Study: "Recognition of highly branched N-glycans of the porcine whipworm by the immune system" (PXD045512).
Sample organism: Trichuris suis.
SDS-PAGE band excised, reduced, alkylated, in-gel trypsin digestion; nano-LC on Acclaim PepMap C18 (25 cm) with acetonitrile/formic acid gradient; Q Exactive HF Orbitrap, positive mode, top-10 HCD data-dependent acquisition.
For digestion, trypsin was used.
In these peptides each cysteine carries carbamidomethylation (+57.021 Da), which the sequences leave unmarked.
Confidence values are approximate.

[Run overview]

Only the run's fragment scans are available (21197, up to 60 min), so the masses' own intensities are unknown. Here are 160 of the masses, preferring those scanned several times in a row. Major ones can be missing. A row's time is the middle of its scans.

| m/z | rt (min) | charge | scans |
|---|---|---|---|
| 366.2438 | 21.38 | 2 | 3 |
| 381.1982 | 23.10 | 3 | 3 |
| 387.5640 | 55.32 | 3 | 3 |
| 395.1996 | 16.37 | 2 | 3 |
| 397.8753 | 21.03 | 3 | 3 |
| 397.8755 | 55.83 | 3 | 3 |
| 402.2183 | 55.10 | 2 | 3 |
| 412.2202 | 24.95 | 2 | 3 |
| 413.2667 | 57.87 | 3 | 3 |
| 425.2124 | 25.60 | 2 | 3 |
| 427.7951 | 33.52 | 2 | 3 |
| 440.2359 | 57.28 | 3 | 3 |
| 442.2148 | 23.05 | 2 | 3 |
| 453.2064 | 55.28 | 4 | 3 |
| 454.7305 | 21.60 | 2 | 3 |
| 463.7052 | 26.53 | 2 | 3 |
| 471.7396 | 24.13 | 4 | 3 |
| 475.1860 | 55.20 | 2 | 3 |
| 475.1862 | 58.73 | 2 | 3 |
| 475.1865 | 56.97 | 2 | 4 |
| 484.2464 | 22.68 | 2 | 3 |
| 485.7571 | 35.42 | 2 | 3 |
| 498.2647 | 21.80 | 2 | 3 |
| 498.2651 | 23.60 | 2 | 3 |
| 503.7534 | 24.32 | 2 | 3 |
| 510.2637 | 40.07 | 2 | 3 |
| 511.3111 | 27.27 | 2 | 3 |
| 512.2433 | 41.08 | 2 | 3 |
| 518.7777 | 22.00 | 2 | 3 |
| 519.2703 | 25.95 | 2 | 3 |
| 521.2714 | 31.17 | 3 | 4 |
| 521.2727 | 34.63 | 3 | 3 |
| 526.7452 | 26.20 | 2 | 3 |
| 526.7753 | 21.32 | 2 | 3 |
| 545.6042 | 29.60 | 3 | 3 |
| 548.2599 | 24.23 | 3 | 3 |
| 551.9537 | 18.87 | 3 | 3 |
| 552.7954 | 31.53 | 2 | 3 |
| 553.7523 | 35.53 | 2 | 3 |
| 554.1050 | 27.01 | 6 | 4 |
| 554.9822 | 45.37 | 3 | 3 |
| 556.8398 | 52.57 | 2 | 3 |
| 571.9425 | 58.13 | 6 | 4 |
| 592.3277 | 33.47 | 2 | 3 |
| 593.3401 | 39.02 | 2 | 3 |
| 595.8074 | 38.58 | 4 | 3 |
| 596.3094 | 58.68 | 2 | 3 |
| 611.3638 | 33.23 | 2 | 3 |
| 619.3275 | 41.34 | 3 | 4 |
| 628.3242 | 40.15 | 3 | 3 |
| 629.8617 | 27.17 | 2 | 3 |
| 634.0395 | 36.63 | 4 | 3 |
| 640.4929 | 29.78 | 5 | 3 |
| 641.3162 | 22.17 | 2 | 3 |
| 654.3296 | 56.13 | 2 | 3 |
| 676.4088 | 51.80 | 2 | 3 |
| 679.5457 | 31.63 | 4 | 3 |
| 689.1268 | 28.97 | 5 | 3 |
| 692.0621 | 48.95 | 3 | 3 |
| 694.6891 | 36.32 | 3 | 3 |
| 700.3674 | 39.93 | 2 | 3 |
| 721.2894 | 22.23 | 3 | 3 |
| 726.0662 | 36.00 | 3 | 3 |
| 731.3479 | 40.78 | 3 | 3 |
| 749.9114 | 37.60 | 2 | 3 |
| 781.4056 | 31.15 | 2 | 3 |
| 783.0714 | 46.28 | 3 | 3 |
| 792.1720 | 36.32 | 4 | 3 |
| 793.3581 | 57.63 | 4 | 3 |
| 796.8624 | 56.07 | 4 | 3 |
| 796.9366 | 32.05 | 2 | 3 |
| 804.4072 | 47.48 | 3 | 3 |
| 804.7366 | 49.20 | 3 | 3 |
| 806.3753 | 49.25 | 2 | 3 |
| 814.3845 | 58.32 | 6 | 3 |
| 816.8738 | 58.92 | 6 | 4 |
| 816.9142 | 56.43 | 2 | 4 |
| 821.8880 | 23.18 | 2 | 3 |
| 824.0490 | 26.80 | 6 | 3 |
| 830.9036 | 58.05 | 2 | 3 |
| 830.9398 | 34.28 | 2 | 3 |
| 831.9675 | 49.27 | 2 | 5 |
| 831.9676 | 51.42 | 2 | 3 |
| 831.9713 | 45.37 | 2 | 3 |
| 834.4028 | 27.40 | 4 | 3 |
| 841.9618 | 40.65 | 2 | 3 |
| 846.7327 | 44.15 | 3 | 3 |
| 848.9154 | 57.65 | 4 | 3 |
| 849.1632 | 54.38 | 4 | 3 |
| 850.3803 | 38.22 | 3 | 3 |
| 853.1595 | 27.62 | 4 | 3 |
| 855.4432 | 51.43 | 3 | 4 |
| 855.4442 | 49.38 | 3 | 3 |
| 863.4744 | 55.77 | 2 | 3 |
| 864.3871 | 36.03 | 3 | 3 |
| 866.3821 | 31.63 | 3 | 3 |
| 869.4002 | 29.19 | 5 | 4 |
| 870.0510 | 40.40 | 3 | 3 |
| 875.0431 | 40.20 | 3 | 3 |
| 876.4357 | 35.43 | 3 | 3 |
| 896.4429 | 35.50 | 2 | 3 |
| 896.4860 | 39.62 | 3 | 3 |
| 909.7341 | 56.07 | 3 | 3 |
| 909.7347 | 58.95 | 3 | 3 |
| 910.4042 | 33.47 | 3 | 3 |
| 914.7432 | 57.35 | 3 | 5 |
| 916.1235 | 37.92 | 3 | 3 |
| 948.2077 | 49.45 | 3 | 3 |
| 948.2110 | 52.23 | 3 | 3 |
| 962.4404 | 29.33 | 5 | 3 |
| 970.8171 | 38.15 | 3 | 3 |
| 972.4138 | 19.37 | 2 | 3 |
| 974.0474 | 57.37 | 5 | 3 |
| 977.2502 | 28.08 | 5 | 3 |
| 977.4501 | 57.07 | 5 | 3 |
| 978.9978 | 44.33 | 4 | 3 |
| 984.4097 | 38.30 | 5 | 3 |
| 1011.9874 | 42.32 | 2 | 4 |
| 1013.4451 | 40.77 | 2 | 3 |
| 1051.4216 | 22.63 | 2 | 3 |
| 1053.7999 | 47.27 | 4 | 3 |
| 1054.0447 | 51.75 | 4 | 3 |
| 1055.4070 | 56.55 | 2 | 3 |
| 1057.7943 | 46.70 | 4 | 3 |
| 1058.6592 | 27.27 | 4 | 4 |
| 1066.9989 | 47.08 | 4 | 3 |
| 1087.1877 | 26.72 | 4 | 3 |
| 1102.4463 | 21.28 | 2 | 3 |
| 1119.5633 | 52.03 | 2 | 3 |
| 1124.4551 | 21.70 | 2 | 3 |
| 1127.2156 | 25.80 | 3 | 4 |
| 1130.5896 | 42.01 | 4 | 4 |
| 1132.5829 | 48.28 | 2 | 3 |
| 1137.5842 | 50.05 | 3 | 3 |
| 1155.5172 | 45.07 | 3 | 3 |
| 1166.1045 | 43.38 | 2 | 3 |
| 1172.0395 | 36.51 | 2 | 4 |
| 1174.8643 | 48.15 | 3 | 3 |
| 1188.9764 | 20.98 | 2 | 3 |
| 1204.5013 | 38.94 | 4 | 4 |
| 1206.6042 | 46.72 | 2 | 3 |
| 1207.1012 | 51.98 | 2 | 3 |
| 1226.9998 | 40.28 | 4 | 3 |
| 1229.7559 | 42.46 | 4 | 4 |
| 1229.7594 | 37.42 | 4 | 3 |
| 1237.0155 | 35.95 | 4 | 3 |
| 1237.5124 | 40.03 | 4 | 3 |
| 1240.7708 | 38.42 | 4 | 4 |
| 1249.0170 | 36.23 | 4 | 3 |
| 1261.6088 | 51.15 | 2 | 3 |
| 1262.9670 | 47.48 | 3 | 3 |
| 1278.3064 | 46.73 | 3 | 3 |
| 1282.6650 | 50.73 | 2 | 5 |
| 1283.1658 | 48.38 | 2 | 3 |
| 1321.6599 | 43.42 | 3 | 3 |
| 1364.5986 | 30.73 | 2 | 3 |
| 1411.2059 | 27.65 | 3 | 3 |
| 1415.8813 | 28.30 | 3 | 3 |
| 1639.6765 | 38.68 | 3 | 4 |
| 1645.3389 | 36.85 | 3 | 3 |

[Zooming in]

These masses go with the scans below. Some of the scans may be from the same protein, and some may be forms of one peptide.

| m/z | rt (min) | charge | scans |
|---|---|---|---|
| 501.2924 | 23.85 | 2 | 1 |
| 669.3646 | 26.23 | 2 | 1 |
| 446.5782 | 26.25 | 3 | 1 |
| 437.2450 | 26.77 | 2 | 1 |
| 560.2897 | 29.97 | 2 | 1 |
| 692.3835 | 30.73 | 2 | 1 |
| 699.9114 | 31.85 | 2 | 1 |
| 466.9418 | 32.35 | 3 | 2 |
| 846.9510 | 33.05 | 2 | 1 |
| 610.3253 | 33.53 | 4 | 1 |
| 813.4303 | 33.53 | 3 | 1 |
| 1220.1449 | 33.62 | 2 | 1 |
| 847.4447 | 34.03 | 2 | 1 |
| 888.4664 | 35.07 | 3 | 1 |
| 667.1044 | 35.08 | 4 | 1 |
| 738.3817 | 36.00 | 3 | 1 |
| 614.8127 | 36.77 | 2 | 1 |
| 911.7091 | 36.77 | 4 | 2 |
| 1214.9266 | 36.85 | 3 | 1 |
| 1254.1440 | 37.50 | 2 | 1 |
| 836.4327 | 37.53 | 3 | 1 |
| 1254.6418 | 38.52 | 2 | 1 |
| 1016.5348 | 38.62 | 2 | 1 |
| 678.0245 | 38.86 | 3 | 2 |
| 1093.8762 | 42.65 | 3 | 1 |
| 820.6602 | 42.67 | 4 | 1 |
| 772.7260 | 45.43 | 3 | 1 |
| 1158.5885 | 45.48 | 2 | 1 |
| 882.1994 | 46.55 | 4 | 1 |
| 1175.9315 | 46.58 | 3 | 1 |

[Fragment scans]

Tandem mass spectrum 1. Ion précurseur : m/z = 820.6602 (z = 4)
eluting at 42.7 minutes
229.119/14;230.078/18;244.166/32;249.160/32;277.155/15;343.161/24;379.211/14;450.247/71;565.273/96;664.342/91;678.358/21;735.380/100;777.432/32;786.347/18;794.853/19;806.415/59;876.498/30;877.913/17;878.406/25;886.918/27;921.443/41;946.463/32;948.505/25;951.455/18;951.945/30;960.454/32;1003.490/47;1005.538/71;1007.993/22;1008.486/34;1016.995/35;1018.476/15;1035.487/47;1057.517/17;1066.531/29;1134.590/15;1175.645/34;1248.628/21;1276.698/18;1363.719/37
Fragment matches: 379.21 [y3 +FGR] | 450.25 [y4 +A] | 565.27 [y5 +D] | 664.34 [y6 +V] | 735.38 [y7 +A] | 806.42 [y8 +A] | 921.44 [y9 +D] | 1035.49 [y10 +N] | 794.85 [b14^2] | 886.92 [b16^2 +IA] | 960.45 [b17^2 +F] | 1017.00 [b18^2 +L] | 1066.53 [b19^2 +V] | 786.35 [b14-17^2] | 877.91 [b16-18^2] | 878.41 [b16-17^2] | 951.46 [b17-18^2] | 951.95 [b17-17^2] | 1007.99 [b18-18^2] | 1008.49 [b18-17^2] | 1057.52 [b19-18^2] | 230.08 [ND internal] | 343.16 [LND internal]
Candidate peptides: {"QIETFCGKDESVGHIAFLVLNDAAVDAFGR": "90%"}
Protein: fumarate reductase (NADH) (M513_05825, A0A085NAE4)

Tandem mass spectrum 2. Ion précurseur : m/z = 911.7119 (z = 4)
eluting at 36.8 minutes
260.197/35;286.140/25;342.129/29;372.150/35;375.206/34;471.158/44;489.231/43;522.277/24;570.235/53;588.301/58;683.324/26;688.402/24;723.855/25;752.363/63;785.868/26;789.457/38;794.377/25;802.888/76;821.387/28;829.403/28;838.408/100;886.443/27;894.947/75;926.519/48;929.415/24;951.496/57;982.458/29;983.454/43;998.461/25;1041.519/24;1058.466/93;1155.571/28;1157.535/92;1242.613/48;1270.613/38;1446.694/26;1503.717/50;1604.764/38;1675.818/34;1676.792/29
Fragment matches: 260.20 [y2 +LK] | 688.40 [y6] | 789.46 [y7 +T] | 926.52 [y8 +H] | 1041.52 [y9 +D] | 1155.57 [y10 +N] | 1242.61 [y11 +S] | 1446.69 [y13 +GF] | 723.86 [y13^2] | 1503.72 [y14 +G] | 752.36 [y14^2] | 1604.76 [y15 +T] | 802.89 [y15^2] | 1675.82 [y16 +A] | 838.41 [y16^2] | 894.95 [y17^2 +L] | 951.50 [y18^2 +I] | 588.30 [b6] | 929.42 [b9 +PDE] | 1058.47 [b10 +E] | 1157.54 [b11 +V] | 1270.61 [b12 +I] | 785.87 [b15^2 +NAD] | 821.39 [b16^2 +A] | 794.38 [y15-17^2] | 829.40 [y16-18^2] | 886.44 [y17-17^2] | 286.14 [b6-17^2] | 342.13 [PDE internal] | 372.15 [NADA internal] | 683.32 [PDEEVI internal]
Candidate peptides: {"VKSDSAPDEEVINADAVILATGGFSNDHTNNSLLK selected as M+2": "99%"}
Protein: fumarate reductase (NADH) (M513_05825, A0A085NAE4)

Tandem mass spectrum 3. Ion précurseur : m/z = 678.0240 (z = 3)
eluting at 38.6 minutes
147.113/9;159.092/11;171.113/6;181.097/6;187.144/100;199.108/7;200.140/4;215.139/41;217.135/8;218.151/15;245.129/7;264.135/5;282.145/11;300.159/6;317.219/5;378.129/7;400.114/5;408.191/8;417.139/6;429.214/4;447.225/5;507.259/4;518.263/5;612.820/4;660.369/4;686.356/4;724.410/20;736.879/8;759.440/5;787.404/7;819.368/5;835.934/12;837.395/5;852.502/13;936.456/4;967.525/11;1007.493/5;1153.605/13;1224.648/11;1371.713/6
Fragment matches: 147.11 [y1 +K] | 218.15 [y2 +A] | 317.22 [y3 +V] | 724.41 [y6 +PFY] | 852.50 [y7 +K] | 967.53 [y8 +D] | 1153.61 [y9 +W] | 1224.65 [y10 +A] | 612.82 [y10^2] | 1371.71 [y11 +F] | 686.36 [y11^2] | 736.88 [y12^2 +T] | 787.40 [y13^2 +T] | 835.93 [y14^2 +P] | 215.14 [b2 +TL] | 200.14 [y2-18] | 187.14 [a2] | 171.11 [VA internal] | 181.10 [PT-18 internal] | 199.11 [PT internal] | 217.14 [FP-28 internal] | 245.13 [FP internal] | 408.19 [PFY internal] | 447.23 [FPTT internal] | 507.26 [PFYV internal] | 518.26 [PTTFA internal] | 159.09 [imm. W]
Candidate peptides: {"TLFPTTFAWDKPFYVAK": "99%"}
Protein: fumarate reductase (NADH) (M513_05825, A0A085NAE4)

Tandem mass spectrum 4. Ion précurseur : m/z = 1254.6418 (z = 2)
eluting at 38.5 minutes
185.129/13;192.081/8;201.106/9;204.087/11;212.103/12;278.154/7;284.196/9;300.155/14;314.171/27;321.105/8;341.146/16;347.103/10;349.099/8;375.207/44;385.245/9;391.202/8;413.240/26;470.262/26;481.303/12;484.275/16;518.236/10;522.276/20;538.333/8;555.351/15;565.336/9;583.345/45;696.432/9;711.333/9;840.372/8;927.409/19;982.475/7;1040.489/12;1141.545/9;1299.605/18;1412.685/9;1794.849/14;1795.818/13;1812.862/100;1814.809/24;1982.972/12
Fragment matches: 711.33 [y6] | 840.37 [y7 +E] | 927.41 [y8 +S] | 1040.49 [y9 +L] | 1141.55 [y10 +T] | 1299.61 [y12 +GT] | 1412.69 [y13 +L] | 1812.86 [y17] | 1982.97 [y19 +GI] | 185.13 [b2 +LA] | 314.17 [b3 +E] | 413.24 [b4 +V] | 583.35 [b6 +IG] | 696.43 [b7 +I] | 1794.85 [y17-18] | 1795.82 [y17-17] | 565.34 [b6-18] | 385.25 [a4] | 555.35 [a6] | 284.20 [IGI internal] | 300.16 [AEV internal]
Candidate peptides: {"LAEVIGIPSSQ(deam)LGTTLSEYNEASK": "95%"}
Protein: fumarate reductase (NADH) (M513_05825, A0A085NAE4)

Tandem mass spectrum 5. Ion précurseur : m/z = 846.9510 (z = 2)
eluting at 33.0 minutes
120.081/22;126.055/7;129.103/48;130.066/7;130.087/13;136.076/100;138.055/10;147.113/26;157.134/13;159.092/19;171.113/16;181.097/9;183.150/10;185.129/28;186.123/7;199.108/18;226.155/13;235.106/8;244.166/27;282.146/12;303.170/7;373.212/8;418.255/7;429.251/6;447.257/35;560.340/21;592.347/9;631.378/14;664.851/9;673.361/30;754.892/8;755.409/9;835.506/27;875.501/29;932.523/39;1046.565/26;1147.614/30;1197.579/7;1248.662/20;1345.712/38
Fragment matches: 147.11 [y1 +K] | 447.26 [y5] | 560.34 [y6 +I] | 631.38 [y7 +A] | 875.50 [y9 +PF] | 932.52 [y10 +G] | 1046.57 [y11 +N] | 1147.61 [y12 +T] | 1248.66 [y13 +T] | 1345.71 [y14 +P] | 673.36 [y14^2] | 754.89 [y15^2 +Y] | 185.13 [b2 +IA] | 129.10 [y1-18] | 130.09 [y1-17] | 373.21 [y4-17] | 429.25 [y5-18] | 664.85 [y14-17^2] | 157.13 [a2] | 171.11 [IG internal] | 181.10 [PT-18 internal] | 199.11 [PT internal] | 235.11 [AY internal] | 120.08 [imm. F] | 136.08 [imm. Y]
Candidate peptides: {"IAYPTTNGPFAIGSGVK": "99%"}
Protein: fumarate reductase (NADH) (M513_05825, A0A085NAE4)

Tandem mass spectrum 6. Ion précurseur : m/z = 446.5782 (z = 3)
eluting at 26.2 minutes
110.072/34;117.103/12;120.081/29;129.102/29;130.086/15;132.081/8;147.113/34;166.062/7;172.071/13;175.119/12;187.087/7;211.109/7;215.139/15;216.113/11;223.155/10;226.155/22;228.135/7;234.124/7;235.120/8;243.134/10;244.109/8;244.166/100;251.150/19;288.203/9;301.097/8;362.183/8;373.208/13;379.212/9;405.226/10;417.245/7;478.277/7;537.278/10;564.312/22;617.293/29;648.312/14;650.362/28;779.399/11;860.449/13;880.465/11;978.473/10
Fragment matches: 147.11 [y1 +K] | 244.17 [y2 +P] | 860.45 [y8] | 228.14 [b2 +VQ] | 478.28 [b4 +LH] | 880.47 [b8] | 129.10 [y1-18] | 130.09 [y1-17] | 226.16 [y2-18] | 211.11 [b2-17] | 617.29 [PTGFVD internal] | 110.07 [imm. H] | 120.08 [imm. F]
Candidate peptides: {"VQLHPTGFVDPK": "90%"}
Protein: fumarate reductase (NADH) (M513_05825, A0A085NAE4)

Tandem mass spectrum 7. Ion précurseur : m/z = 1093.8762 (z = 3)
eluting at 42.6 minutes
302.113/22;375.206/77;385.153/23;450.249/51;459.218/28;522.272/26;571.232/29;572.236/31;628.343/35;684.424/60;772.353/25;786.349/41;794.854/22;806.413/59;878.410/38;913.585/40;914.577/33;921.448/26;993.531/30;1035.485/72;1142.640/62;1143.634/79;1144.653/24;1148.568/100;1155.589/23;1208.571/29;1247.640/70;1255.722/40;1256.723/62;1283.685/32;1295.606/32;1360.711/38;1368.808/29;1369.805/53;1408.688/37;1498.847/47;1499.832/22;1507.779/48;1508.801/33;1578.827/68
The same neutral mass as scan 1, in a different charge state and at about the same time. Shared peaks include that scan's b14^2, y4, y8, y9 and y10.
Fragment matches: 450.25 [y4] | 806.41 [y8] | 921.45 [y9 +D] | 1035.49 [y10 +N] | 1148.57 [y11 +L] | 1247.64 [y12 +V] | 1360.71 [y13 +L] | 1507.78 [y14 +F] | 1578.83 [y15 +A] | 794.85 [b14^2] | 786.35 [b14-17^2] | 878.41 [b16-17^2]
Candidate peptides: {"QIETFCGKDESVGHIAFLVLNDAAVDAFGR": "90%"}
Protein: fumarate reductase (NADH) (M513_05825, A0A085NAE4)

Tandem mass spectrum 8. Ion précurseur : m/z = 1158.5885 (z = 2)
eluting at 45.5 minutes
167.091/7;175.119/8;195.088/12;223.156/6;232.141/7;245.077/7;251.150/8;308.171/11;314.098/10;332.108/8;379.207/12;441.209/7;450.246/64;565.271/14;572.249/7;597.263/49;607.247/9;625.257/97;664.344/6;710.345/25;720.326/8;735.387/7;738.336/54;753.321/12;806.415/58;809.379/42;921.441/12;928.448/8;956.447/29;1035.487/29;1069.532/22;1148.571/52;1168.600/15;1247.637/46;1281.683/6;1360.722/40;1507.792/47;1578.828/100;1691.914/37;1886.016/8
Compared with scan 7, the neutral mass is about 963.44 Da lighter. Shared peaks include scan 7's y8, y9, y10, y11, y12, y13, y14 and y15.
Fragment matches: 175.12 [y1 +R] | 232.14 [y2 +G] | 379.21 [y3 +F] | 450.25 [y4 +A] | 565.27 [y5 +D] | 664.34 [y6 +V] | 806.42 [y8 +AA] | 921.44 [y9 +D] | 1035.49 [y10 +N] | 1148.57 [y11 +L] | 1247.64 [y12 +V] | 1360.72 [y13 +L] | 1507.79 [y14 +F] | 1578.83 [y15 +A] | 1691.91 [y16 +I] | 245.08 [b2 +DE] | 332.11 [b3 +S] | 625.26 [b6 +VGH] | 738.34 [b7 +I] | 809.38 [b8 +A] | 956.45 [b9 +F] | 1069.53 [b10 +L] | 1168.60 [b11 +V] | 1281.68 [b12 +L] | 314.10 [b3-18] | 607.25 [b6-18] | 720.33 [b7-18] | 597.26 [a6] | 710.35 [a7] | 928.45 [a9] | 167.09 [GH-28 internal] | 195.09 [GH internal] | 223.16 [HI-28 internal] | 251.15 [HI internal] | 308.17 [GHI internal]
Candidate peptides: {"DESVGHIAFLVLNDAAVDAFGR": "99%"}
Protein: fumarate reductase (NADH) (M513_05825, A0A085NAE4)

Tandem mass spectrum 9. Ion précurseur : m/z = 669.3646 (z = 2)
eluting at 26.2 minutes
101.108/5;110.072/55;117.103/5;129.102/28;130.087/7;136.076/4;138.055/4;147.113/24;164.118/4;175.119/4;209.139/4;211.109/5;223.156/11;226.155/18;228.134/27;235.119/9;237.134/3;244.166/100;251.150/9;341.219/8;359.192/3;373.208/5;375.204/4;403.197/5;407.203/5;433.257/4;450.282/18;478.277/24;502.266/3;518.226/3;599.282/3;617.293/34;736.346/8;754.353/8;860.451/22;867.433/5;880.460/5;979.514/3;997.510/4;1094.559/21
Same neutral mass as scan 6, in a different charge state and at about the same time. Shared peaks include that scan's b2, b4, b8, y1, y2 and y8.
Fragment matches: 147.11 [y1 +K] | 244.17 [y2 +P] | 359.19 [y3 +D] | 860.45 [y8] | 997.51 [y9 +H] | 228.13 [b2 +VQ] | 341.22 [b3 +L] | 478.28 [b4 +H] | 880.46 [b8] | 1094.56 [b10 +VD] | 129.10 [y1-18] | 130.09 [y1-17] | 226.16 [y2-18] | 211.11 [b2-17] | 450.28 [a4] | 223.16 [LH-28 internal] | 235.12 [HP internal] | 251.15 [LH internal] | 403.20 [PTGF internal] | 502.27 [PTGFV internal] | 617.29 [PTGFVD internal] | 101.11 [imm. K] | 110.07 [imm. H]
Candidate peptides: {"VQLHPTGFVDPK": "99%"}
Protein: fumarate reductase (NADH) (M513_05825, A0A085NAE4)

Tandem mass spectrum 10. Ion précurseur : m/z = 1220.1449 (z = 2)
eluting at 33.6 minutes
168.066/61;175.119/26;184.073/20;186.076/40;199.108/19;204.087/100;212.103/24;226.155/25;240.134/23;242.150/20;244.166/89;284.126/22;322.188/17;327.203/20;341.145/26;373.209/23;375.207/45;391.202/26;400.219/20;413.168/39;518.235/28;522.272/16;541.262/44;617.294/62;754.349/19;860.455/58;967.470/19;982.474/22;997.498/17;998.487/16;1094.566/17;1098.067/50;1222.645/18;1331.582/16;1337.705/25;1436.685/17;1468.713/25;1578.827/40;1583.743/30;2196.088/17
Fragment matches: 244.17 [y2 +PK] | 860.46 [y8] | 997.50 [y9 +H] | 1337.71 [y12 +VQL] | 242.15 [b3 +AIG] | 400.22 [b5 +AS] | 1578.83 [b15] | 1098.07 [b21^2] | 226.16 [y2-18] | 617.29 [PTGFVD internal]
Candidate peptides: {"AIGASLVDMDKVQLHPTGFVDPK selected as M+1": "90%"}
Protein: fumarate reductase (NADH) (M513_05825, A0A085NAE4)

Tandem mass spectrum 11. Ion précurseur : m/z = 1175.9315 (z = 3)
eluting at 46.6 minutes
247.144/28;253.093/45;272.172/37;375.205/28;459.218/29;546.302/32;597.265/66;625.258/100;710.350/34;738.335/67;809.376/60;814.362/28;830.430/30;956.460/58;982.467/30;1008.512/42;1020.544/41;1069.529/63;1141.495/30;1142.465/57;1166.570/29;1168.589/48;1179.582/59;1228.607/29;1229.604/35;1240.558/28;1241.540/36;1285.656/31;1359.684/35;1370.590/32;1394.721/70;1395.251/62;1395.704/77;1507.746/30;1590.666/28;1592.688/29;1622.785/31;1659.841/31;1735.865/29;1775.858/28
Compared with scan 8, this peptide measures about 1209.61 Da heavier. Shared peaks include scan 8's b6, b7, b8, b9, b10 and b11. Shifted by that mass: scan 8's y4 to 1659.84 (y14 here).
Fragment matches: 546.30 [y4] | 1228.61 [y10] | 1659.84 [y14] | 830.43 [y14^2] | 1008.51 [y18^2] | 1179.58 [y21^2 +LND] | 1285.66 [y23^2 +LV] | 1394.72 [y25^2 +AF] | 625.26 [b6] | 738.34 [b7 +I] | 809.38 [b8 +A] | 956.46 [b9 +F] | 1069.53 [b10 +L] | 1168.59 [b11 +V] | 1395.70 [b13 +LN] | 597.27 [a6] | 710.35 [a7] | 1229.60 [y10 13C]
Candidate peptides: {"DESVGHIAFLVLNDAAVDAFGRPAFGFYWNVK": "90%"}
Protein: fumarate reductase (NADH) (M513_05825, A0A085NAE4)

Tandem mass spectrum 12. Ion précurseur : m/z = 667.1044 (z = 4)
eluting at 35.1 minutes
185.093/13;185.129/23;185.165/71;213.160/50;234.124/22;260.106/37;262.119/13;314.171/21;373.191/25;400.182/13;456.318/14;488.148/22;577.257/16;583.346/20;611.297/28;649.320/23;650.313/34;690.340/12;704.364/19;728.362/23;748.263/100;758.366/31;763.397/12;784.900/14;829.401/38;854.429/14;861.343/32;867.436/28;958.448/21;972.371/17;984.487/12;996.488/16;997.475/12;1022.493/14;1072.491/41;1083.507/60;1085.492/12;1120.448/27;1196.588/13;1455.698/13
Fragment matches: 704.36 [y6] | 867.44 [y7 +Y] | 996.49 [y8 +E] | 1083.51 [y9 +S] | 1196.59 [y10 +L] | 649.32 [y11^2 +T] | 1455.70 [y13 +GT] | 728.36 [y13^2] | 784.90 [y14^2 +L] | 984.49 [y18^2] | 185.13 [b2 +LA] | 314.17 [b3 +E] | 583.35 [b6 +VIG] | 400.18 [PSSQ internal]
Candidate peptides: {"LAEVIGIPSSQLGTTLSEYNEASKR selected as M+2": "99%"}
Protein: fumarate reductase (NADH) (M513_05825, A0A085NAE4)

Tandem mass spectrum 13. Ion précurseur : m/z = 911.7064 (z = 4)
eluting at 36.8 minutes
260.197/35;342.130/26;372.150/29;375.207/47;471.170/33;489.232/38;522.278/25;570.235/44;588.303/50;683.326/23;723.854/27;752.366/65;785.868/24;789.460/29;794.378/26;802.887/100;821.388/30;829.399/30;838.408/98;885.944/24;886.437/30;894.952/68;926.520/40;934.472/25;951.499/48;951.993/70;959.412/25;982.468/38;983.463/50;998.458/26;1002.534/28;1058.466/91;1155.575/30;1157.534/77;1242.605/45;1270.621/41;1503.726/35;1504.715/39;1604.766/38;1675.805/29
Fragment matches: 260.20 [y2 +LK] | 789.46 [y7] | 926.52 [y8 +H] | 1155.58 [y10 +ND] | 1242.61 [y11 +S] | 723.85 [y13^2 +GF] | 1503.73 [y14 +G] | 752.37 [y14^2] | 1604.77 [y15 +T] | 802.89 [y15^2] | 1675.81 [y16 +A] | 838.41 [y16^2] | 894.95 [y17^2 +L] | 951.50 [y18^2 +I] | 588.30 [b6] | 1058.47 [b10] | 1157.53 [b11 +V] | 1270.62 [b12 +I] | 785.87 [b15^2 +NAD] | 821.39 [b16^2 +A] | 794.38 [y15-17^2] | 829.40 [y16-18^2] | 885.94 [y17-18^2] | 886.44 [y17-17^2] | 342.13 [PDE internal] | 372.15 [NADA internal] | 471.17 [PDEE internal] | 683.33 [PDEEVI internal] | 951.99 [y18^2 13C]
Candidate peptides: {"VKSDSAPDEEVINADAVILATGGFSNDHTNNSLLK selected as M+2": "99%"}
Protein: fumarate reductase (NADH) (M513_05825, A0A085NAE4)

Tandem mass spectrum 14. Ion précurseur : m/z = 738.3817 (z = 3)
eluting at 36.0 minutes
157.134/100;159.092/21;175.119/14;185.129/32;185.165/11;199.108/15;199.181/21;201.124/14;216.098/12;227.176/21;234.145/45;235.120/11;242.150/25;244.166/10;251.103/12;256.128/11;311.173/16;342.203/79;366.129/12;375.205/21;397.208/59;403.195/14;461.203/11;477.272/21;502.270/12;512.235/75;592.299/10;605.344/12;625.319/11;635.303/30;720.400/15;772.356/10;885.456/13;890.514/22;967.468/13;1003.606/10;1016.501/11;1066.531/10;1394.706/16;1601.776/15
Fragment matches: 635.30 [y6] | 772.36 [y7 +H] | 885.46 [y8 +L] | 1601.78 [y14] | 185.13 [b2 +AI] | 242.15 [b3 +G] | 592.30 [b12-17^2] | 157.13 [a2] | 216.10 [GAS internal] | 256.13 [PTG internal] | 403.20 [PTGF internal] | 502.27 [PTGFV internal]
Candidate peptides: {"AIGASLVDMDKVQLHPTGFVD": "90%"}
Protein: fumarate reductase (NADH) (M513_05825, A0A085NAE4)

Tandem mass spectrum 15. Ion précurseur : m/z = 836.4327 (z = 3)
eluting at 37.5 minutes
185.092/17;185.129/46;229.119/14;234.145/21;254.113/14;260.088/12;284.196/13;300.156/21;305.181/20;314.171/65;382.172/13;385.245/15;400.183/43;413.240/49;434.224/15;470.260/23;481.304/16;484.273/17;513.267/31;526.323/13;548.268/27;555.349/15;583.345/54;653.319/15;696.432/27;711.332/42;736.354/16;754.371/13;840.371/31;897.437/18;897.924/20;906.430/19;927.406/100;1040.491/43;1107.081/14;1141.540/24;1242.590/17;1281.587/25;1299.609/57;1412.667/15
Relative to scan 4, this peptide measures about 0.99 Da lighter. Recurring here: scan 4's b6, b7, y6, y7, y8, y9, y10 and y12.
Fragment matches: 234.15 [y2 +SK] | 305.18 [y3 +A] | 434.22 [y4 +E] | 548.27 [y5 +N] | 711.33 [y6 +Y] | 840.37 [y7 +E] | 927.41 [y8 +S] | 1040.49 [y9 +L] | 1141.54 [y10 +T] | 1242.59 [y11 +T] | 1299.61 [y12 +G] | 906.43 [y17^2] | 185.13 [b2 +LA] | 314.17 [b3 +E] | 413.24 [b4 +V] | 526.32 [b5 +I] | 583.35 [b6 +G] | 696.43 [b7 +I] | 1281.59 [y12-18] | 897.44 [y17-18^2] | 897.92 [y17-17^2] | 385.25 [a4] | 555.35 [a6] | 185.09 [PS internal] | 229.12 [EV internal] | 284.20 [IGI internal] | 300.16 [AEV internal] | 400.18 [PSSQ internal] | 513.27 [PSSQL internal]
Candidate peptides: {"LAEVIGIPSSQLGTTLSEYNEASK": "99%"}
Protein: fumarate reductase (NADH) (M513_05825, A0A085NAE4)

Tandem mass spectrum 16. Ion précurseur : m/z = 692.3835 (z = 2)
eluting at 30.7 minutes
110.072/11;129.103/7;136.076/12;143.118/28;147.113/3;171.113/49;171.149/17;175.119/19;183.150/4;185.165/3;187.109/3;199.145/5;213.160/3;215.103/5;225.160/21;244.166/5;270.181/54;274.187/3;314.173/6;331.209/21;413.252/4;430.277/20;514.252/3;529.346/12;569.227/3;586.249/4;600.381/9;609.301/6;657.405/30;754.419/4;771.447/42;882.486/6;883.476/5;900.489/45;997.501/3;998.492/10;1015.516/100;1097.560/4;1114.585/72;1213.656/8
Fragment matches: 175.12 [y1 +R] | 274.19 [y2 +V] | 331.21 [y3 +G] | 430.28 [y4 +V] | 529.35 [y5 +V] | 600.38 [y6 +A] | 657.41 [y7 +G] | 771.45 [y8 +N] | 900.49 [y9 +E] | 1015.52 [y10 +D] | 1114.59 [y11 +V] | 1213.66 [y12 +V] | 171.11 [b2 +GL] | 270.18 [b3 +V] | 413.25 [y4-17] | 754.42 [y8-17] | 882.49 [y9-18] | 997.50 [y10-18] | 998.49 [y10-17] | 1097.56 [y11-17] | 143.12 [a2] | 171.15 [VV-28 internal] | 185.17 [LV-28 internal] | 187.11 [VD-28 internal] | 199.15 [VV internal] | 213.16 [LV internal] | 215.10 [VD internal] | 314.17 [VVD internal]
Candidate peptides: {"GLVVDENGAVVGVR": "99%"}
Protein: fumarate reductase (NADH) (M513_05825, A0A085NAE4)

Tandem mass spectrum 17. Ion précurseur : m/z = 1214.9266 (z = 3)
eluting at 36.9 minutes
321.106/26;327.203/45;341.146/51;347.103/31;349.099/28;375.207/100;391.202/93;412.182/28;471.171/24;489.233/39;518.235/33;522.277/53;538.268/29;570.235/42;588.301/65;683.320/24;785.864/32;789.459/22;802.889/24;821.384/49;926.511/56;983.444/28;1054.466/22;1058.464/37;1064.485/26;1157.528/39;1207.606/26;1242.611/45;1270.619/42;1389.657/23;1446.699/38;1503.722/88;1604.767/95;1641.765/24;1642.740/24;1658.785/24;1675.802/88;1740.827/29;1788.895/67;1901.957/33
Fragment matches: 926.51 [y8] | 1242.61 [y11 +SND] | 1446.70 [y13 +GF] | 1503.72 [y14 +G] | 1604.77 [y15 +T] | 802.89 [y15^2] | 1675.80 [y16 +A] | 1788.90 [y17 +L] | 1901.96 [y18 +I] | 588.30 [b6] | 1058.46 [b10] | 1157.53 [b11 +V] | 1270.62 [b12 +I] | 785.86 [b15^2 +NAD] | 1641.77 [b16 +A] | 821.38 [b16^2] | 1740.83 [b17 +V] | 1658.79 [y16-17] | 327.20 [VIN internal] | 471.17 [PDEE internal]
Candidate peptides: {"VKSDSAPDEEVINADAVILATGGFSNDHTNNSLLK selected as M+1": "90%"}
Protein: fumarate reductase (NADH) (M513_05825, A0A085NAE4)

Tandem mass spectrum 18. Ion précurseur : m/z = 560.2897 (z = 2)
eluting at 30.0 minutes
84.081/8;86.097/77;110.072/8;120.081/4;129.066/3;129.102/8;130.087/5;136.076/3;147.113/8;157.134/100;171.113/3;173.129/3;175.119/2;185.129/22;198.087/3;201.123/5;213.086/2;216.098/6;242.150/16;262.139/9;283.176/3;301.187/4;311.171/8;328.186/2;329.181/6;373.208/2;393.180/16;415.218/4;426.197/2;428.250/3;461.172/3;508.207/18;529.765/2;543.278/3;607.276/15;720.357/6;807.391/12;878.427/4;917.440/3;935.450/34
Compared with scan 14, this peptide measures about 1093.56 Da lighter. Shared peaks include scan 14's b2 and b3. Moved by the same mass: scan 14's y14 to 508.21 (y4 here).
Fragment matches: 147.11 [y1 +K] | 262.14 [y2 +D] | 393.18 [y3 +M] | 508.21 [y4 +D] | 607.28 [y5 +V] | 720.36 [y6 +L] | 807.39 [y7 +S] | 878.43 [y8 +A] | 935.45 [y9 +G] | 185.13 [b2 +AI] | 242.15 [b3 +G] | 129.10 [y1-18] | 130.09 [y1-17] | 917.44 [y9-18] | 157.13 [a2] | 129.07 [GA internal] | 171.11 [IG internal] | 173.13 [SL-28 internal] | 198.09 [GAS-18 internal] | 201.12 [SL internal] | 216.10 [GAS internal] | 328.19 [LVD internal] | 329.18 [IGAS internal] | 415.22 [SLVD internal] | 461.17 [VDMD internal] | 84.08 [imm. K-17] | 86.10 [imm. L/I]
Candidate peptides: {"AIGASLVDMDK": "99%"}
Protein: fumarate reductase (NADH) (M513_05825, A0A085NAE4)

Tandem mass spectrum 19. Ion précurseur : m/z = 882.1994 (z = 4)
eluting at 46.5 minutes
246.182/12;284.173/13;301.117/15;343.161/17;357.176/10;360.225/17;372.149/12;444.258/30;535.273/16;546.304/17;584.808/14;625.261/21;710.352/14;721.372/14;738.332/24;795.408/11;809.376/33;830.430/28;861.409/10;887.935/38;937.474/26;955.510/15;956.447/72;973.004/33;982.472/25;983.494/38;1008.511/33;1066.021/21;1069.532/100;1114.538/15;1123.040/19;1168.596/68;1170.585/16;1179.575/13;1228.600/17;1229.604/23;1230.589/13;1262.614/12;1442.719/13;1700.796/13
Same neutral mass as scan 11, in a different charge state and at about the same time. Recurring here: scan 11's b9, b10, b11, y4, y10, y14^2, y18^2 and y21^2.
Fragment matches: 246.18 [y2 +VK] | 360.23 [y3 +N] | 546.30 [y4 +W] | 1228.60 [y10] | 721.37 [y12^2 +GR] | 830.43 [y14^2 +AF] | 887.94 [y15^2 +D] | 937.47 [y16^2 +V] | 973.00 [y17^2 +A] | 1008.51 [y18^2 +A] | 1066.02 [y19^2 +D] | 1123.04 [y20^2 +N] | 1179.58 [y21^2 +L] | 625.26 [b6] | 738.33 [b7 +I] | 809.38 [b8 +A] | 956.45 [b9 +F] | 1069.53 [b10 +L] | 535.27 [b10^2] | 1168.60 [b11 +V] | 584.81 [b11^2] | 1114.54 [y9-17] | 1170.59 [y21-18^2] | 1442.72 [y26-17^2] | 710.35 [a7] | 301.12 [NDA internal] | 343.16 [LND internal] | 357.18 [DAAV internal] | 372.15 [NDAA internal] | 1229.60 [y10 13C]
Candidate peptides: {"DESVGHIAFLVLNDAAVDAFGRPAFGFYWNVK": "99%"}
Protein: fumarate reductase (NADH) (M513_05825, A0A085NAE4)

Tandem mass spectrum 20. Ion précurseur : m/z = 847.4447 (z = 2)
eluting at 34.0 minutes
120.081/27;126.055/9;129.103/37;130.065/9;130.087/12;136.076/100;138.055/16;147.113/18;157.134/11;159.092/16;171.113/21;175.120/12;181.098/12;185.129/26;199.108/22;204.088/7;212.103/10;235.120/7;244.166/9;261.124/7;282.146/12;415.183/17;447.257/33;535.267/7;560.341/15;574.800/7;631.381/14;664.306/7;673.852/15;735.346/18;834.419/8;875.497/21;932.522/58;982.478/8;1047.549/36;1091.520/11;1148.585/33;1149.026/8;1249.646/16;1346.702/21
Compared with scan 5, the neutral mass is about 0.99 Da heavier. The peaks in common include that scan's b2, y1, y5, y6, y7, y9 and y10. Shifted by that mass, divided by the ion's charge: that scan's y11 to 1047.55, y13 to 1249.65, y14 to 1346.70, y14^2 to 673.85.
Fragment matches: 147.11 [y1 +K] | 447.26 [y5] | 560.34 [y6 +I] | 631.38 [y7 +A] | 875.50 [y9 +PF] | 932.52 [y10 +G] | 1047.55 [y11 +N(deam)] | 574.80 [y12^2 +T] | 1249.65 [y13 +T] | 1346.70 [y14 +P] | 673.85 [y14^2] | 185.13 [b2 +IA] | 129.10 [y1-18] | 130.09 [y1-17] | 157.13 [a2] | 171.11 [IG internal] | 181.10 [PT-18 internal] | 199.11 [PT internal] | 261.12 [YP internal] | 415.18 [PTTN(deam) internal] | 120.08 [imm. F] | 136.08 [imm. Y]
Candidate peptides: {"IAYPTTN(deam)GPFAIGSGVK": "99%"}
Protein: fumarate reductase (NADH) (M513_05825, A0A085NAE4)

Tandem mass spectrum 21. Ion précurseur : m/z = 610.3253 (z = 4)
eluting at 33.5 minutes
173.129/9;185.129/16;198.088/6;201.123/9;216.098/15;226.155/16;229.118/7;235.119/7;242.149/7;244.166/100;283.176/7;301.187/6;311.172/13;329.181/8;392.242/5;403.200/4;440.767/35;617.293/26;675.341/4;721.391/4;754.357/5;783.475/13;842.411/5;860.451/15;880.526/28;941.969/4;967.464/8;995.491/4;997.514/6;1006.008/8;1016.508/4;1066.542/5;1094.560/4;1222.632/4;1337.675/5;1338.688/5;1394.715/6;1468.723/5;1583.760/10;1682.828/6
Against scan 14, the neutral mass is about 225.15 Da heavier. The peaks in common include scan 14's b2 and b3. Moved by the same mass: that scan's y6 to 860.45 (y8 here), y7 to 997.51 (y9 here).
Fragment matches: 244.17 [y2 +PK] | 860.45 [y8] | 997.51 [y9 +H] | 185.13 [b2 +AI] | 242.15 [b3 +G] | 721.39 [b14^2] | 226.16 [y2-18] | 198.09 [GAS-18 internal] | 216.10 [GAS internal] | 329.18 [IGAS internal] | 403.20 [PTGF internal] | 617.29 [PTGFVD internal]
Candidate peptides: {"AIGASLVDMDKVQLHPTGFVDPK": "60%"}
Protein: fumarate reductase (NADH) (M513_05825, A0A085NAE4), if the peptide is right

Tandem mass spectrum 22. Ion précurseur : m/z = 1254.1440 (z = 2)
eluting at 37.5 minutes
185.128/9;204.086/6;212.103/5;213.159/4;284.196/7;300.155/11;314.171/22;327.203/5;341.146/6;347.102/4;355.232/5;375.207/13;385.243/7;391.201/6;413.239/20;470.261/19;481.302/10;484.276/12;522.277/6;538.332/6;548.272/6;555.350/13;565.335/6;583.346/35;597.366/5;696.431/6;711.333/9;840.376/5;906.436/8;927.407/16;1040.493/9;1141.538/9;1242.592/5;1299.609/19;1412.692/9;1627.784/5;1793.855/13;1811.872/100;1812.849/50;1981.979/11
Same neutral mass as scan 15, at another charge and at about the same time. The peaks in common include scan 15's y6, y7, y8, y9, y10, y11, y12 and y17^2.
Fragment matches: 548.27 [y5] | 711.33 [y6 +Y] | 840.38 [y7 +E] | 927.41 [y8 +S] | 1040.49 [y9 +L] | 1141.54 [y10 +T] | 1242.59 [y11 +T] | 1299.61 [y12 +G] | 1412.69 [y13 +L] | 1627.78 [y15 +SQ] | 1811.87 [y17 +PS] | 906.44 [y17^2] | 1981.98 [y19 +GI] | 185.13 [b2 +LA] | 314.17 [b3 +E] | 413.24 [b4 +V] | 583.35 [b6 +IG] | 696.43 [b7 +I] | 1793.86 [y17-18] | 565.34 [b6-18] | 385.24 [a4] | 555.35 [a6] | 213.16 [VI internal] | 284.20 [IGI internal] | 300.16 [AEV internal]
Candidate peptides: {"LAEVIGIPSSQLGTTLSEYNEASK": "99%"}
Protein: fumarate reductase (NADH) (M513_05825, A0A085NAE4)

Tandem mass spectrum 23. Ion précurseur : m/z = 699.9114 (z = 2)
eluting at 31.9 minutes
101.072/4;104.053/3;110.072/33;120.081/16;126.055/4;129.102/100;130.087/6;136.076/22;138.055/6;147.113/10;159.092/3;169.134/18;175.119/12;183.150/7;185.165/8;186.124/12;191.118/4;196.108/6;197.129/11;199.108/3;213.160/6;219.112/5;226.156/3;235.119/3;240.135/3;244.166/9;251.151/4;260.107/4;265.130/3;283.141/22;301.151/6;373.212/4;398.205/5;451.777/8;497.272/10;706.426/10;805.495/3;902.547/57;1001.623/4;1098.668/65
Fragment matches: 175.12 [y1 +R] | 706.43 [y6] | 805.50 [y7 +V] | 902.55 [y8 +P] | 451.78 [y8^2] | 1001.62 [y9 +V] | 1098.67 [y10 +P] | 301.15 [b3 +DGK] | 398.21 [b4 +P] | 497.27 [b5 +V] | 283.14 [b3-18] | 169.13 [PV-28 internal] | 186.12 [GK internal] | 197.13 [PV internal] | 226.16 [KP internal] | 120.08 [imm. F]
Candidate peptides: {"DGKPVPVGFTIIR": "99%"}
Protein: fumarate reductase (NADH) (M513_05825, A0A085NAE4)

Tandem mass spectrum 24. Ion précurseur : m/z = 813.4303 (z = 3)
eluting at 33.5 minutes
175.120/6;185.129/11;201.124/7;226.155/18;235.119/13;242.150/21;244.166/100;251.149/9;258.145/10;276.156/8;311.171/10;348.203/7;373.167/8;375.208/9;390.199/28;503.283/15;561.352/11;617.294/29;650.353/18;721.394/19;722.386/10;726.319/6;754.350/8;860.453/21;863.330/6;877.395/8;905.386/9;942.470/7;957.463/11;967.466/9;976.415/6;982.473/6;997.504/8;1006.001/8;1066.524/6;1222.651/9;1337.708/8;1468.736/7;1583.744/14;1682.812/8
Against scan 14, the neutral mass is about 225.15 Da heavier. Shared peaks include that scan's b2 and b3. Shifted by that mass: scan 14's y6 to 860.45 (y8 here), y7 to 997.50 (y9 here).
Fragment matches: 244.17 [y2 +PK] | 860.45 [y8] | 997.50 [y9 +H] | 185.13 [b2 +AI] | 242.15 [b3 +G] | 721.39 [b14^2] | 226.16 [y2-18] | 348.20 [LHP internal] | 617.29 [PTGFVD internal]
Candidate peptides: {"AIGASLVDMDKVQLHPTGFVDPK": "90%"}
Protein: fumarate reductase (NADH) (M513_05825, A0A085NAE4)

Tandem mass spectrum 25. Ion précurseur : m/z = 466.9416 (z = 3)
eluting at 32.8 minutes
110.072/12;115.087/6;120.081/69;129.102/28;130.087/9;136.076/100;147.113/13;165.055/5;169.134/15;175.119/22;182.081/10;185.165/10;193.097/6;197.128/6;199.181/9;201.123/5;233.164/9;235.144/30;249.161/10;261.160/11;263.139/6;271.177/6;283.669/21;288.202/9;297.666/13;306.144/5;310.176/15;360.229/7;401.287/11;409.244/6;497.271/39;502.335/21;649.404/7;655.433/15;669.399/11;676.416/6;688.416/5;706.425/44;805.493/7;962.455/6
Same neutral mass as scan 23, in a different charge state. The peaks in common include that scan's b5, y1, y6 and y7.
Fragment matches: 175.12 [y1 +R] | 288.20 [y2 +I] | 401.29 [y3 +I] | 502.34 [y4 +T] | 649.40 [y5 +F] | 706.43 [y6 +G] | 805.49 [y7 +V] | 497.27 [b5] | 297.67 [b6^2 +P] | 271.18 [y2-17] | 688.42 [y6-18] | 306.14 [GFT internal] | 120.08 [imm. F]
Candidate peptides: {"DGKPVPVGFTIIR": "99%"}
Protein: fumarate reductase (NADH) (M513_05825, A0A085NAE4)

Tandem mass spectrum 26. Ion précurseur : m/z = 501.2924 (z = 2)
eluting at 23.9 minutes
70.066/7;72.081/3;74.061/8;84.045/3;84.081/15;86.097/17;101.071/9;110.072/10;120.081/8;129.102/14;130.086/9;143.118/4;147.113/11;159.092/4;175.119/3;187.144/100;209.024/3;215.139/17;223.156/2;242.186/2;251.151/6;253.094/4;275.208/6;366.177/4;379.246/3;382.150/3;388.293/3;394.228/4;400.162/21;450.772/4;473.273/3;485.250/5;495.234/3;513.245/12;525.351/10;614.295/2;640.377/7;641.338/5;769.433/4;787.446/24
Fragment matches: 147.11 [y1 +K] | 275.21 [y2 +K] | 388.29 [y3 +L] | 525.35 [y4 +H] | 640.38 [y5 +D] | 787.45 [y6 +F] | 394.23 [y6^2] | 450.77 [y7^2 +L] | 215.14 [b2 +TL] | 614.30 [b5 +FDH] | 129.10 [y1-18] | 130.09 [y1-17] | 769.43 [y6-18] | 74.06 [a1] | 187.14 [a2] | 223.16 [HL-28 internal] | 242.19 [LK internal] | 251.15 [HL internal] | 253.09 [DH internal] | 366.18 [DHL internal] | 379.25 [HLK internal] | 400.16 [FDH internal] | 513.25 [LFDH internal] | 84.08 [imm. K-17] | 86.10 [imm. L/I] | 110.07 [imm. H] | 120.08 [imm. F]
Candidate peptides: {"TLFDHLKK": "99%"}
Protein: fumarate reductase (NADH) (M513_05825, A0A085NAE4)

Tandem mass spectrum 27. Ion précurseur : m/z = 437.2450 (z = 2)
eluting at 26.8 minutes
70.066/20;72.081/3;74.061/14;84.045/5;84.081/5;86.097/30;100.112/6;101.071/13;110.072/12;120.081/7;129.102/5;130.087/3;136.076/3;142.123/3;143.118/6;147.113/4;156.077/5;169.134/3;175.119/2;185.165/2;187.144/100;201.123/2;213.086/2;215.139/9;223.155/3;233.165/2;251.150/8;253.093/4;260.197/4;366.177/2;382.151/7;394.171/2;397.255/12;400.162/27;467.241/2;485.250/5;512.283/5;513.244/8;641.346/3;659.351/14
Against scan 26, this peptide measures about 128.09 Da lighter. The peaks in common include that scan's b2 and y1. Shifted by that mass: scan 26's y3 to 260.20 (y2 here), y4 to 397.26 (y3 here), y5 to 512.28 (y4 here), y6 to 659.35 (y5 here).
Fragment matches: 147.11 [y1 +K] | 260.20 [y2 +L] | 397.26 [y3 +H] | 512.28 [y4 +D] | 659.35 [y5 +F] | 215.14 [b2 +TL] | 129.10 [y1-18] | 130.09 [y1-17] | 641.35 [y5-18] | 74.06 [a1] | 187.14 [a2] | 223.16 [HL-28 internal] | 251.15 [HL internal] | 253.09 [DH internal] | 366.18 [DHL internal] | 400.16 [FDH internal] | 513.24 [LFDH internal] | 84.08 [imm. K-17] | 86.10 [imm. L/I] | 110.07 [imm. H] | 120.08 [imm. F]
Candidate peptides: {"TLFDHLK": "99%"}
Protein: fumarate reductase (NADH) (M513_05825, A0A085NAE4)

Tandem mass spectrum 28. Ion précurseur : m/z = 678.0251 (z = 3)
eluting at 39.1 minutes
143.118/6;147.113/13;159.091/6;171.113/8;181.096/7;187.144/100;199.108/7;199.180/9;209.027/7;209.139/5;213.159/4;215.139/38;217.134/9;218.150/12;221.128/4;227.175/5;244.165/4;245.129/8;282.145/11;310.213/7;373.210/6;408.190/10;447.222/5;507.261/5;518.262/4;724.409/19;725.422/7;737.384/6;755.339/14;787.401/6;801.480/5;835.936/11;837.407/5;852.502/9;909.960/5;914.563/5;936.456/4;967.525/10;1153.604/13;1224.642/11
Same precursor as scan 3. The peaks in common include that scan's y2, y6, y7, y8, y9, y10, y13^2 and y14^2.
Fragment matches: 147.11 [y1 +K] | 218.15 [y2 +A] | 724.41 [y6] | 852.50 [y7 +K] | 967.53 [y8 +D] | 1153.60 [y9 +W] | 1224.64 [y10 +A] | 787.40 [y13^2 +TTF] | 835.94 [y14^2 +P] | 215.14 [b2 +TL] | 187.14 [a2] | 143.12 [VA-28 internal] | 171.11 [VA internal] | 181.10 [PT-18 internal] | 199.11 [PT internal] | 217.13 [FP-28 internal] | 245.13 [FP internal] | 408.19 [PFY internal] | 447.22 [FPTT internal] | 507.26 [PFYV internal] | 518.26 [PTTFA internal] | 159.09 [imm. W]
Candidate peptides: {"TLFPTTFAWDKPFYVAK": "99%"}
Protein: fumarate reductase (NADH) (M513_05825, A0A085NAE4)

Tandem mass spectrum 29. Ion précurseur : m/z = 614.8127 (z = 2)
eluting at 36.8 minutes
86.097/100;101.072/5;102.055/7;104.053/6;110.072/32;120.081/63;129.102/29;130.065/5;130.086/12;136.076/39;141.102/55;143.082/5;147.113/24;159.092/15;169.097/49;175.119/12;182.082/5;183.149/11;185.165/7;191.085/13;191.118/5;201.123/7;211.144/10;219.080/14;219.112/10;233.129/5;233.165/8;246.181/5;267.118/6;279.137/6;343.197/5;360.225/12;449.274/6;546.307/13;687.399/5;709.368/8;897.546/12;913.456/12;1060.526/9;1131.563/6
Against scan 19, this peptide measures about 2297.16 Da lighter. Recurring here: scan 19's y2, y3 and y4.
Fragment matches: 147.11 [y1 +K] | 246.18 [y2 +V] | 360.23 [y3 +N] | 546.31 [y4 +W] | 709.37 [y5 +Y] | 913.46 [y7 +GF] | 1060.53 [y8 +F] | 1131.56 [y9 +A] | 169.10 [b2 +PA] | 129.10 [y1-18] | 130.09 [y1-17] | 343.20 [y3-17] | 141.10 [a2] | 191.12 [AF-28 internal] | 219.11 [AF internal] | 120.08 [imm. F] | 136.08 [imm. Y] | 159.09 [imm. W]
Candidate peptides: {"PAFGFYWNVK": "99%"}
Protein: fumarate reductase (NADH) (M513_05825, A0A085NAE4)

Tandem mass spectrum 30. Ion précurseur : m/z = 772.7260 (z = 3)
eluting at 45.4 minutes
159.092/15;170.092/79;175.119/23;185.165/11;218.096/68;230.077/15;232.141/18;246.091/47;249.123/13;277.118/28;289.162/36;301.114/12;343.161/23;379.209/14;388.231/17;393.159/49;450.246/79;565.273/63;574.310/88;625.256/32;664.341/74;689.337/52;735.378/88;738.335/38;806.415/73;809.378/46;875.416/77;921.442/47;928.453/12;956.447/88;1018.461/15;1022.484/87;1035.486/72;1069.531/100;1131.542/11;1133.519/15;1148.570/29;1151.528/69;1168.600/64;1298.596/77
The same neutral mass as scan 8, at another charge and at about the same time. Recurring here: that scan's y3, y4, y5, y6, y8, y9, y10 and y11.
Fragment matches: 175.12 [y1 +R] | 232.14 [y2 +G] | 379.21 [y3 +F] | 450.25 [y4 +A] | 565.27 [y5 +D] | 664.34 [y6 +V] | 735.38 [y7 +A] | 806.42 [y8 +A] | 921.44 [y9 +D] | 1035.49 [y10 +N] | 1148.57 [y11 +L] | 625.26 [b6] | 738.34 [b7 +I] | 809.38 [b8 +A] | 956.45 [b9 +F] | 1069.53 [b10 +L] | 1168.60 [b11 +V] | 1018.46 [y10-17] | 1131.54 [y11-17] | 928.45 [a9] | 230.08 [ND internal] | 301.11 [NDA internal] | 343.16 [LND internal]
Candidate peptides: {"DESVGHIAFLVLNDAAVDAFGR": "99%"}
Protein: fumarate reductase (NADH) (M513_05825, A0A085NAE4)

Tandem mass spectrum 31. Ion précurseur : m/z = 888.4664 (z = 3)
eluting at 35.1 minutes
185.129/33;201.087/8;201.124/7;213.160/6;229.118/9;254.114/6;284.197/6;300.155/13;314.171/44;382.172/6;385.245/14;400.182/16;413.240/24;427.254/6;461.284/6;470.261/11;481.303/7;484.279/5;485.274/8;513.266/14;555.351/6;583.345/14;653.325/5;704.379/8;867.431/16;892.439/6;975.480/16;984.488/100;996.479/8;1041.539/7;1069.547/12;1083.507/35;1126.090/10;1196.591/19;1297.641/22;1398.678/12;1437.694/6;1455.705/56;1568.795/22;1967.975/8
Relative to scan 15, this peptide measures about 156.10 Da heavier. Recurring here: scan 15's b2, b3, b4 and b6. Shifted by that mass: scan 15's y3 to 461.28 (y4 here), y6 to 867.43 (y7 here), y7 to 996.48 (y8 here), y8 to 1083.51 (y9 here), y9 to 1196.59 (y10 here).
Fragment matches: 461.28 [y4] | 867.43 [y7 +YNE] | 996.48 [y8 +E] | 1083.51 [y9 +S] | 1196.59 [y10 +L] | 1297.64 [y11 +T] | 1398.68 [y12 +T] | 1455.71 [y13 +G] | 1568.80 [y14 +L] | 892.44 [y16^2 +SQ] | 1967.98 [y18 +PS] | 984.49 [y18^2] | 1069.55 [y20^2 +GI] | 1126.09 [y21^2 +I] | 185.13 [b2 +LA] | 314.17 [b3 +E] | 413.24 [b4 +V] | 583.35 [b6 +IG] | 1437.69 [y13-18] | 975.48 [y18-18^2] | 385.25 [a4] | 555.35 [a6] | 201.09 [AE internal] | 201.12 [LS internal] | 213.16 [VI internal] | 229.12 [EV internal] | 284.20 [IGI internal] | 300.16 [AEV internal] | 400.18 [PSSQ internal] | 513.27 [PSSQL internal]
Candidate peptides: {"LAEVIGIPSSQLGTTLSEYNEASKR": "99%"}
Protein: fumarate reductase (NADH) (M513_05825, A0A085NAE4)

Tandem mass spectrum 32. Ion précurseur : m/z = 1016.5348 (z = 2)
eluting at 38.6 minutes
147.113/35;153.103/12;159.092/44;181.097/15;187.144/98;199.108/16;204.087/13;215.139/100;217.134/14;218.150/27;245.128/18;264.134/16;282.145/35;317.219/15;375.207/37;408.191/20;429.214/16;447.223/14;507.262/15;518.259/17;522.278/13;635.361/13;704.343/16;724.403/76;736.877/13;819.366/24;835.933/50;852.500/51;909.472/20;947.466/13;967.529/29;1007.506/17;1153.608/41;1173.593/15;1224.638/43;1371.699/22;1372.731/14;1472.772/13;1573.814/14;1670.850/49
The same neutral mass as scan 28, at another charge. Shared peaks include that scan's y1, y2, y6, y7, y8, y9, y10 and y14^2.
Fragment matches: 147.11 [y1 +K] | 218.15 [y2 +A] | 317.22 [y3 +V] | 724.40 [y6 +PFY] | 852.50 [y7 +K] | 967.53 [y8 +D] | 1153.61 [y9 +W] | 1224.64 [y10 +A] | 1371.70 [y11 +F] | 1472.77 [y12 +T] | 736.88 [y12^2] | 1573.81 [y13 +T] | 1670.85 [y14 +P] | 835.93 [y14^2] | 909.47 [y15^2 +F] | 215.14 [b2 +TL] | 187.14 [a2] | 181.10 [PT-18 internal] | 199.11 [PT internal] | 217.13 [FP-28 internal] | 245.13 [FP internal] | 408.19 [PFY internal] | 447.22 [FPTT internal] | 507.26 [PFYV internal] | 518.26 [PTTFA internal] | 704.34 [PTTFAW internal] | 159.09 [imm. W]
Candidate peptides: {"TLFPTTFAWDKPFYVAK": "99%"}
Protein: fumarate reductase (NADH) (M513_05825, A0A085NAE4)

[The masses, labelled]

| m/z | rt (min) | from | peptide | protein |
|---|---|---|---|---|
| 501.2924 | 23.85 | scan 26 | TLFDHLKK | fumarate reductase (NADH) (A0A085NAE4) |
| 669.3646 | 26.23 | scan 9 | VQLHPTGFVDPK | fumarate reductase (NADH) (A0A085NAE4) |
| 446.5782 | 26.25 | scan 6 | VQLHPTGFVDPK | fumarate reductase (NADH) (A0A085NAE4) |
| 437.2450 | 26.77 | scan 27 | TLFDHLK | fumarate reductase (NADH) (A0A085NAE4) |
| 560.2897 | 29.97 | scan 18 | AIGASLVDMDK | fumarate reductase (NADH) (A0A085NAE4) |
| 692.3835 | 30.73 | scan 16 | GLVVDENGAVVGVR | fumarate reductase (NADH) (A0A085NAE4) |
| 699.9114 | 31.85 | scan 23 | DGKPVPVGFTIIR | fumarate reductase (NADH) (A0A085NAE4) |
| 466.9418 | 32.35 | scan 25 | DGKPVPVGFTIIR | fumarate reductase (NADH) (A0A085NAE4) |
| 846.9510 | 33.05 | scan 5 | IAYPTTNGPFAIGSGVK | fumarate reductase (NADH) (A0A085NAE4) |
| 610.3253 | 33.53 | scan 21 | AIGASLVDMDKVQLHPTGFVDPK (uncertain) | fumarate reductase (NADH) (A0A085NAE4), if the peptide is right |
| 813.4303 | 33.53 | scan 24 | AIGASLVDMDKVQLHPTGFVDPK | fumarate reductase (NADH) (A0A085NAE4) |
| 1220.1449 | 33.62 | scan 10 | AIGASLVDMDKVQLHPTGFVDPK selected as M+1 | fumarate reductase (NADH) (A0A085NAE4) |
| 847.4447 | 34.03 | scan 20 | IAYPTTN(deam)GPFAIGSGVK | fumarate reductase (NADH) (A0A085NAE4) |
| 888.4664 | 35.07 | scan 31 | LAEVIGIPSSQLGTTLSEYNEASKR | fumarate reductase (NADH) (A0A085NAE4) |
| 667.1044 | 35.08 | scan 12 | LAEVIGIPSSQLGTTLSEYNEASKR selected as M+2 | fumarate reductase (NADH) (A0A085NAE4) |
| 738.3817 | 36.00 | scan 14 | AIGASLVDMDKVQLHPTGFVD | fumarate reductase (NADH) (A0A085NAE4) |
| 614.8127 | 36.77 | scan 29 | PAFGFYWNVK | fumarate reductase (NADH) (A0A085NAE4) |
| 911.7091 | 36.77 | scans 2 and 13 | VKSDSAPDEEVINADAVILATGGFSNDHTNNSLLK selected as M+2 | fumarate reductase (NADH) (A0A085NAE4) |
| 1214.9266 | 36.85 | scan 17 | VKSDSAPDEEVINADAVILATGGFSNDHTNNSLLK selected as M+1 | fumarate reductase (NADH) (A0A085NAE4) |
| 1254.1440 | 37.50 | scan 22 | LAEVIGIPSSQLGTTLSEYNEASK | fumarate reductase (NADH) (A0A085NAE4) |
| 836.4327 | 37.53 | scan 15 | LAEVIGIPSSQLGTTLSEYNEASK | fumarate reductase (NADH) (A0A085NAE4) |
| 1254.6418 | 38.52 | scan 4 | LAEVIGIPSSQ(deam)LGTTLSEYNEASK | fumarate reductase (NADH) (A0A085NAE4) |
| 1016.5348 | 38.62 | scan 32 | TLFPTTFAWDKPFYVAK | fumarate reductase (NADH) (A0A085NAE4) |
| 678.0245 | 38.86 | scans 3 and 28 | TLFPTTFAWDKPFYVAK | fumarate reductase (NADH) (A0A085NAE4) |
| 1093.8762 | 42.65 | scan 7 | QIETFCGKDESVGHIAFLVLNDAAVDAFGR | fumarate reductase (NADH) (A0A085NAE4) |
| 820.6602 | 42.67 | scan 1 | QIETFCGKDESVGHIAFLVLNDAAVDAFGR | fumarate reductase (NADH) (A0A085NAE4) |
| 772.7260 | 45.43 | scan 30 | DESVGHIAFLVLNDAAVDAFGR | fumarate reductase (NADH) (A0A085NAE4) |
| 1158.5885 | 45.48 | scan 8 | DESVGHIAFLVLNDAAVDAFGR | fumarate reductase (NADH) (A0A085NAE4) |
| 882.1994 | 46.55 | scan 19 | DESVGHIAFLVLNDAAVDAFGRPAFGFYWNVK | fumarate reductase (NADH) (A0A085NAE4) |
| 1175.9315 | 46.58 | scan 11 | DESVGHIAFLVLNDAAVDAFGRPAFGFYWNVK | fumarate reductase (NADH) (A0A085NAE4) |

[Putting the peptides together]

- Scans 1, 2, 3, 4, 5, 6, 7, 8, 9, 10, 11, 12, 13, 14, 15, 16, 17, 18, 19, 20, 22, 23, 24, 25, 26, 27, 28, 29, 30, 31 and 32: 17 peptides of fumarate reductase (NADH) (M513_05825, A0A085NAE4). These scans cover residues 155-175, 194-242, 249-265, 269-291, 333-372, 384-408 and 416-432 of its 510 residues. Scan 21 may belong here too.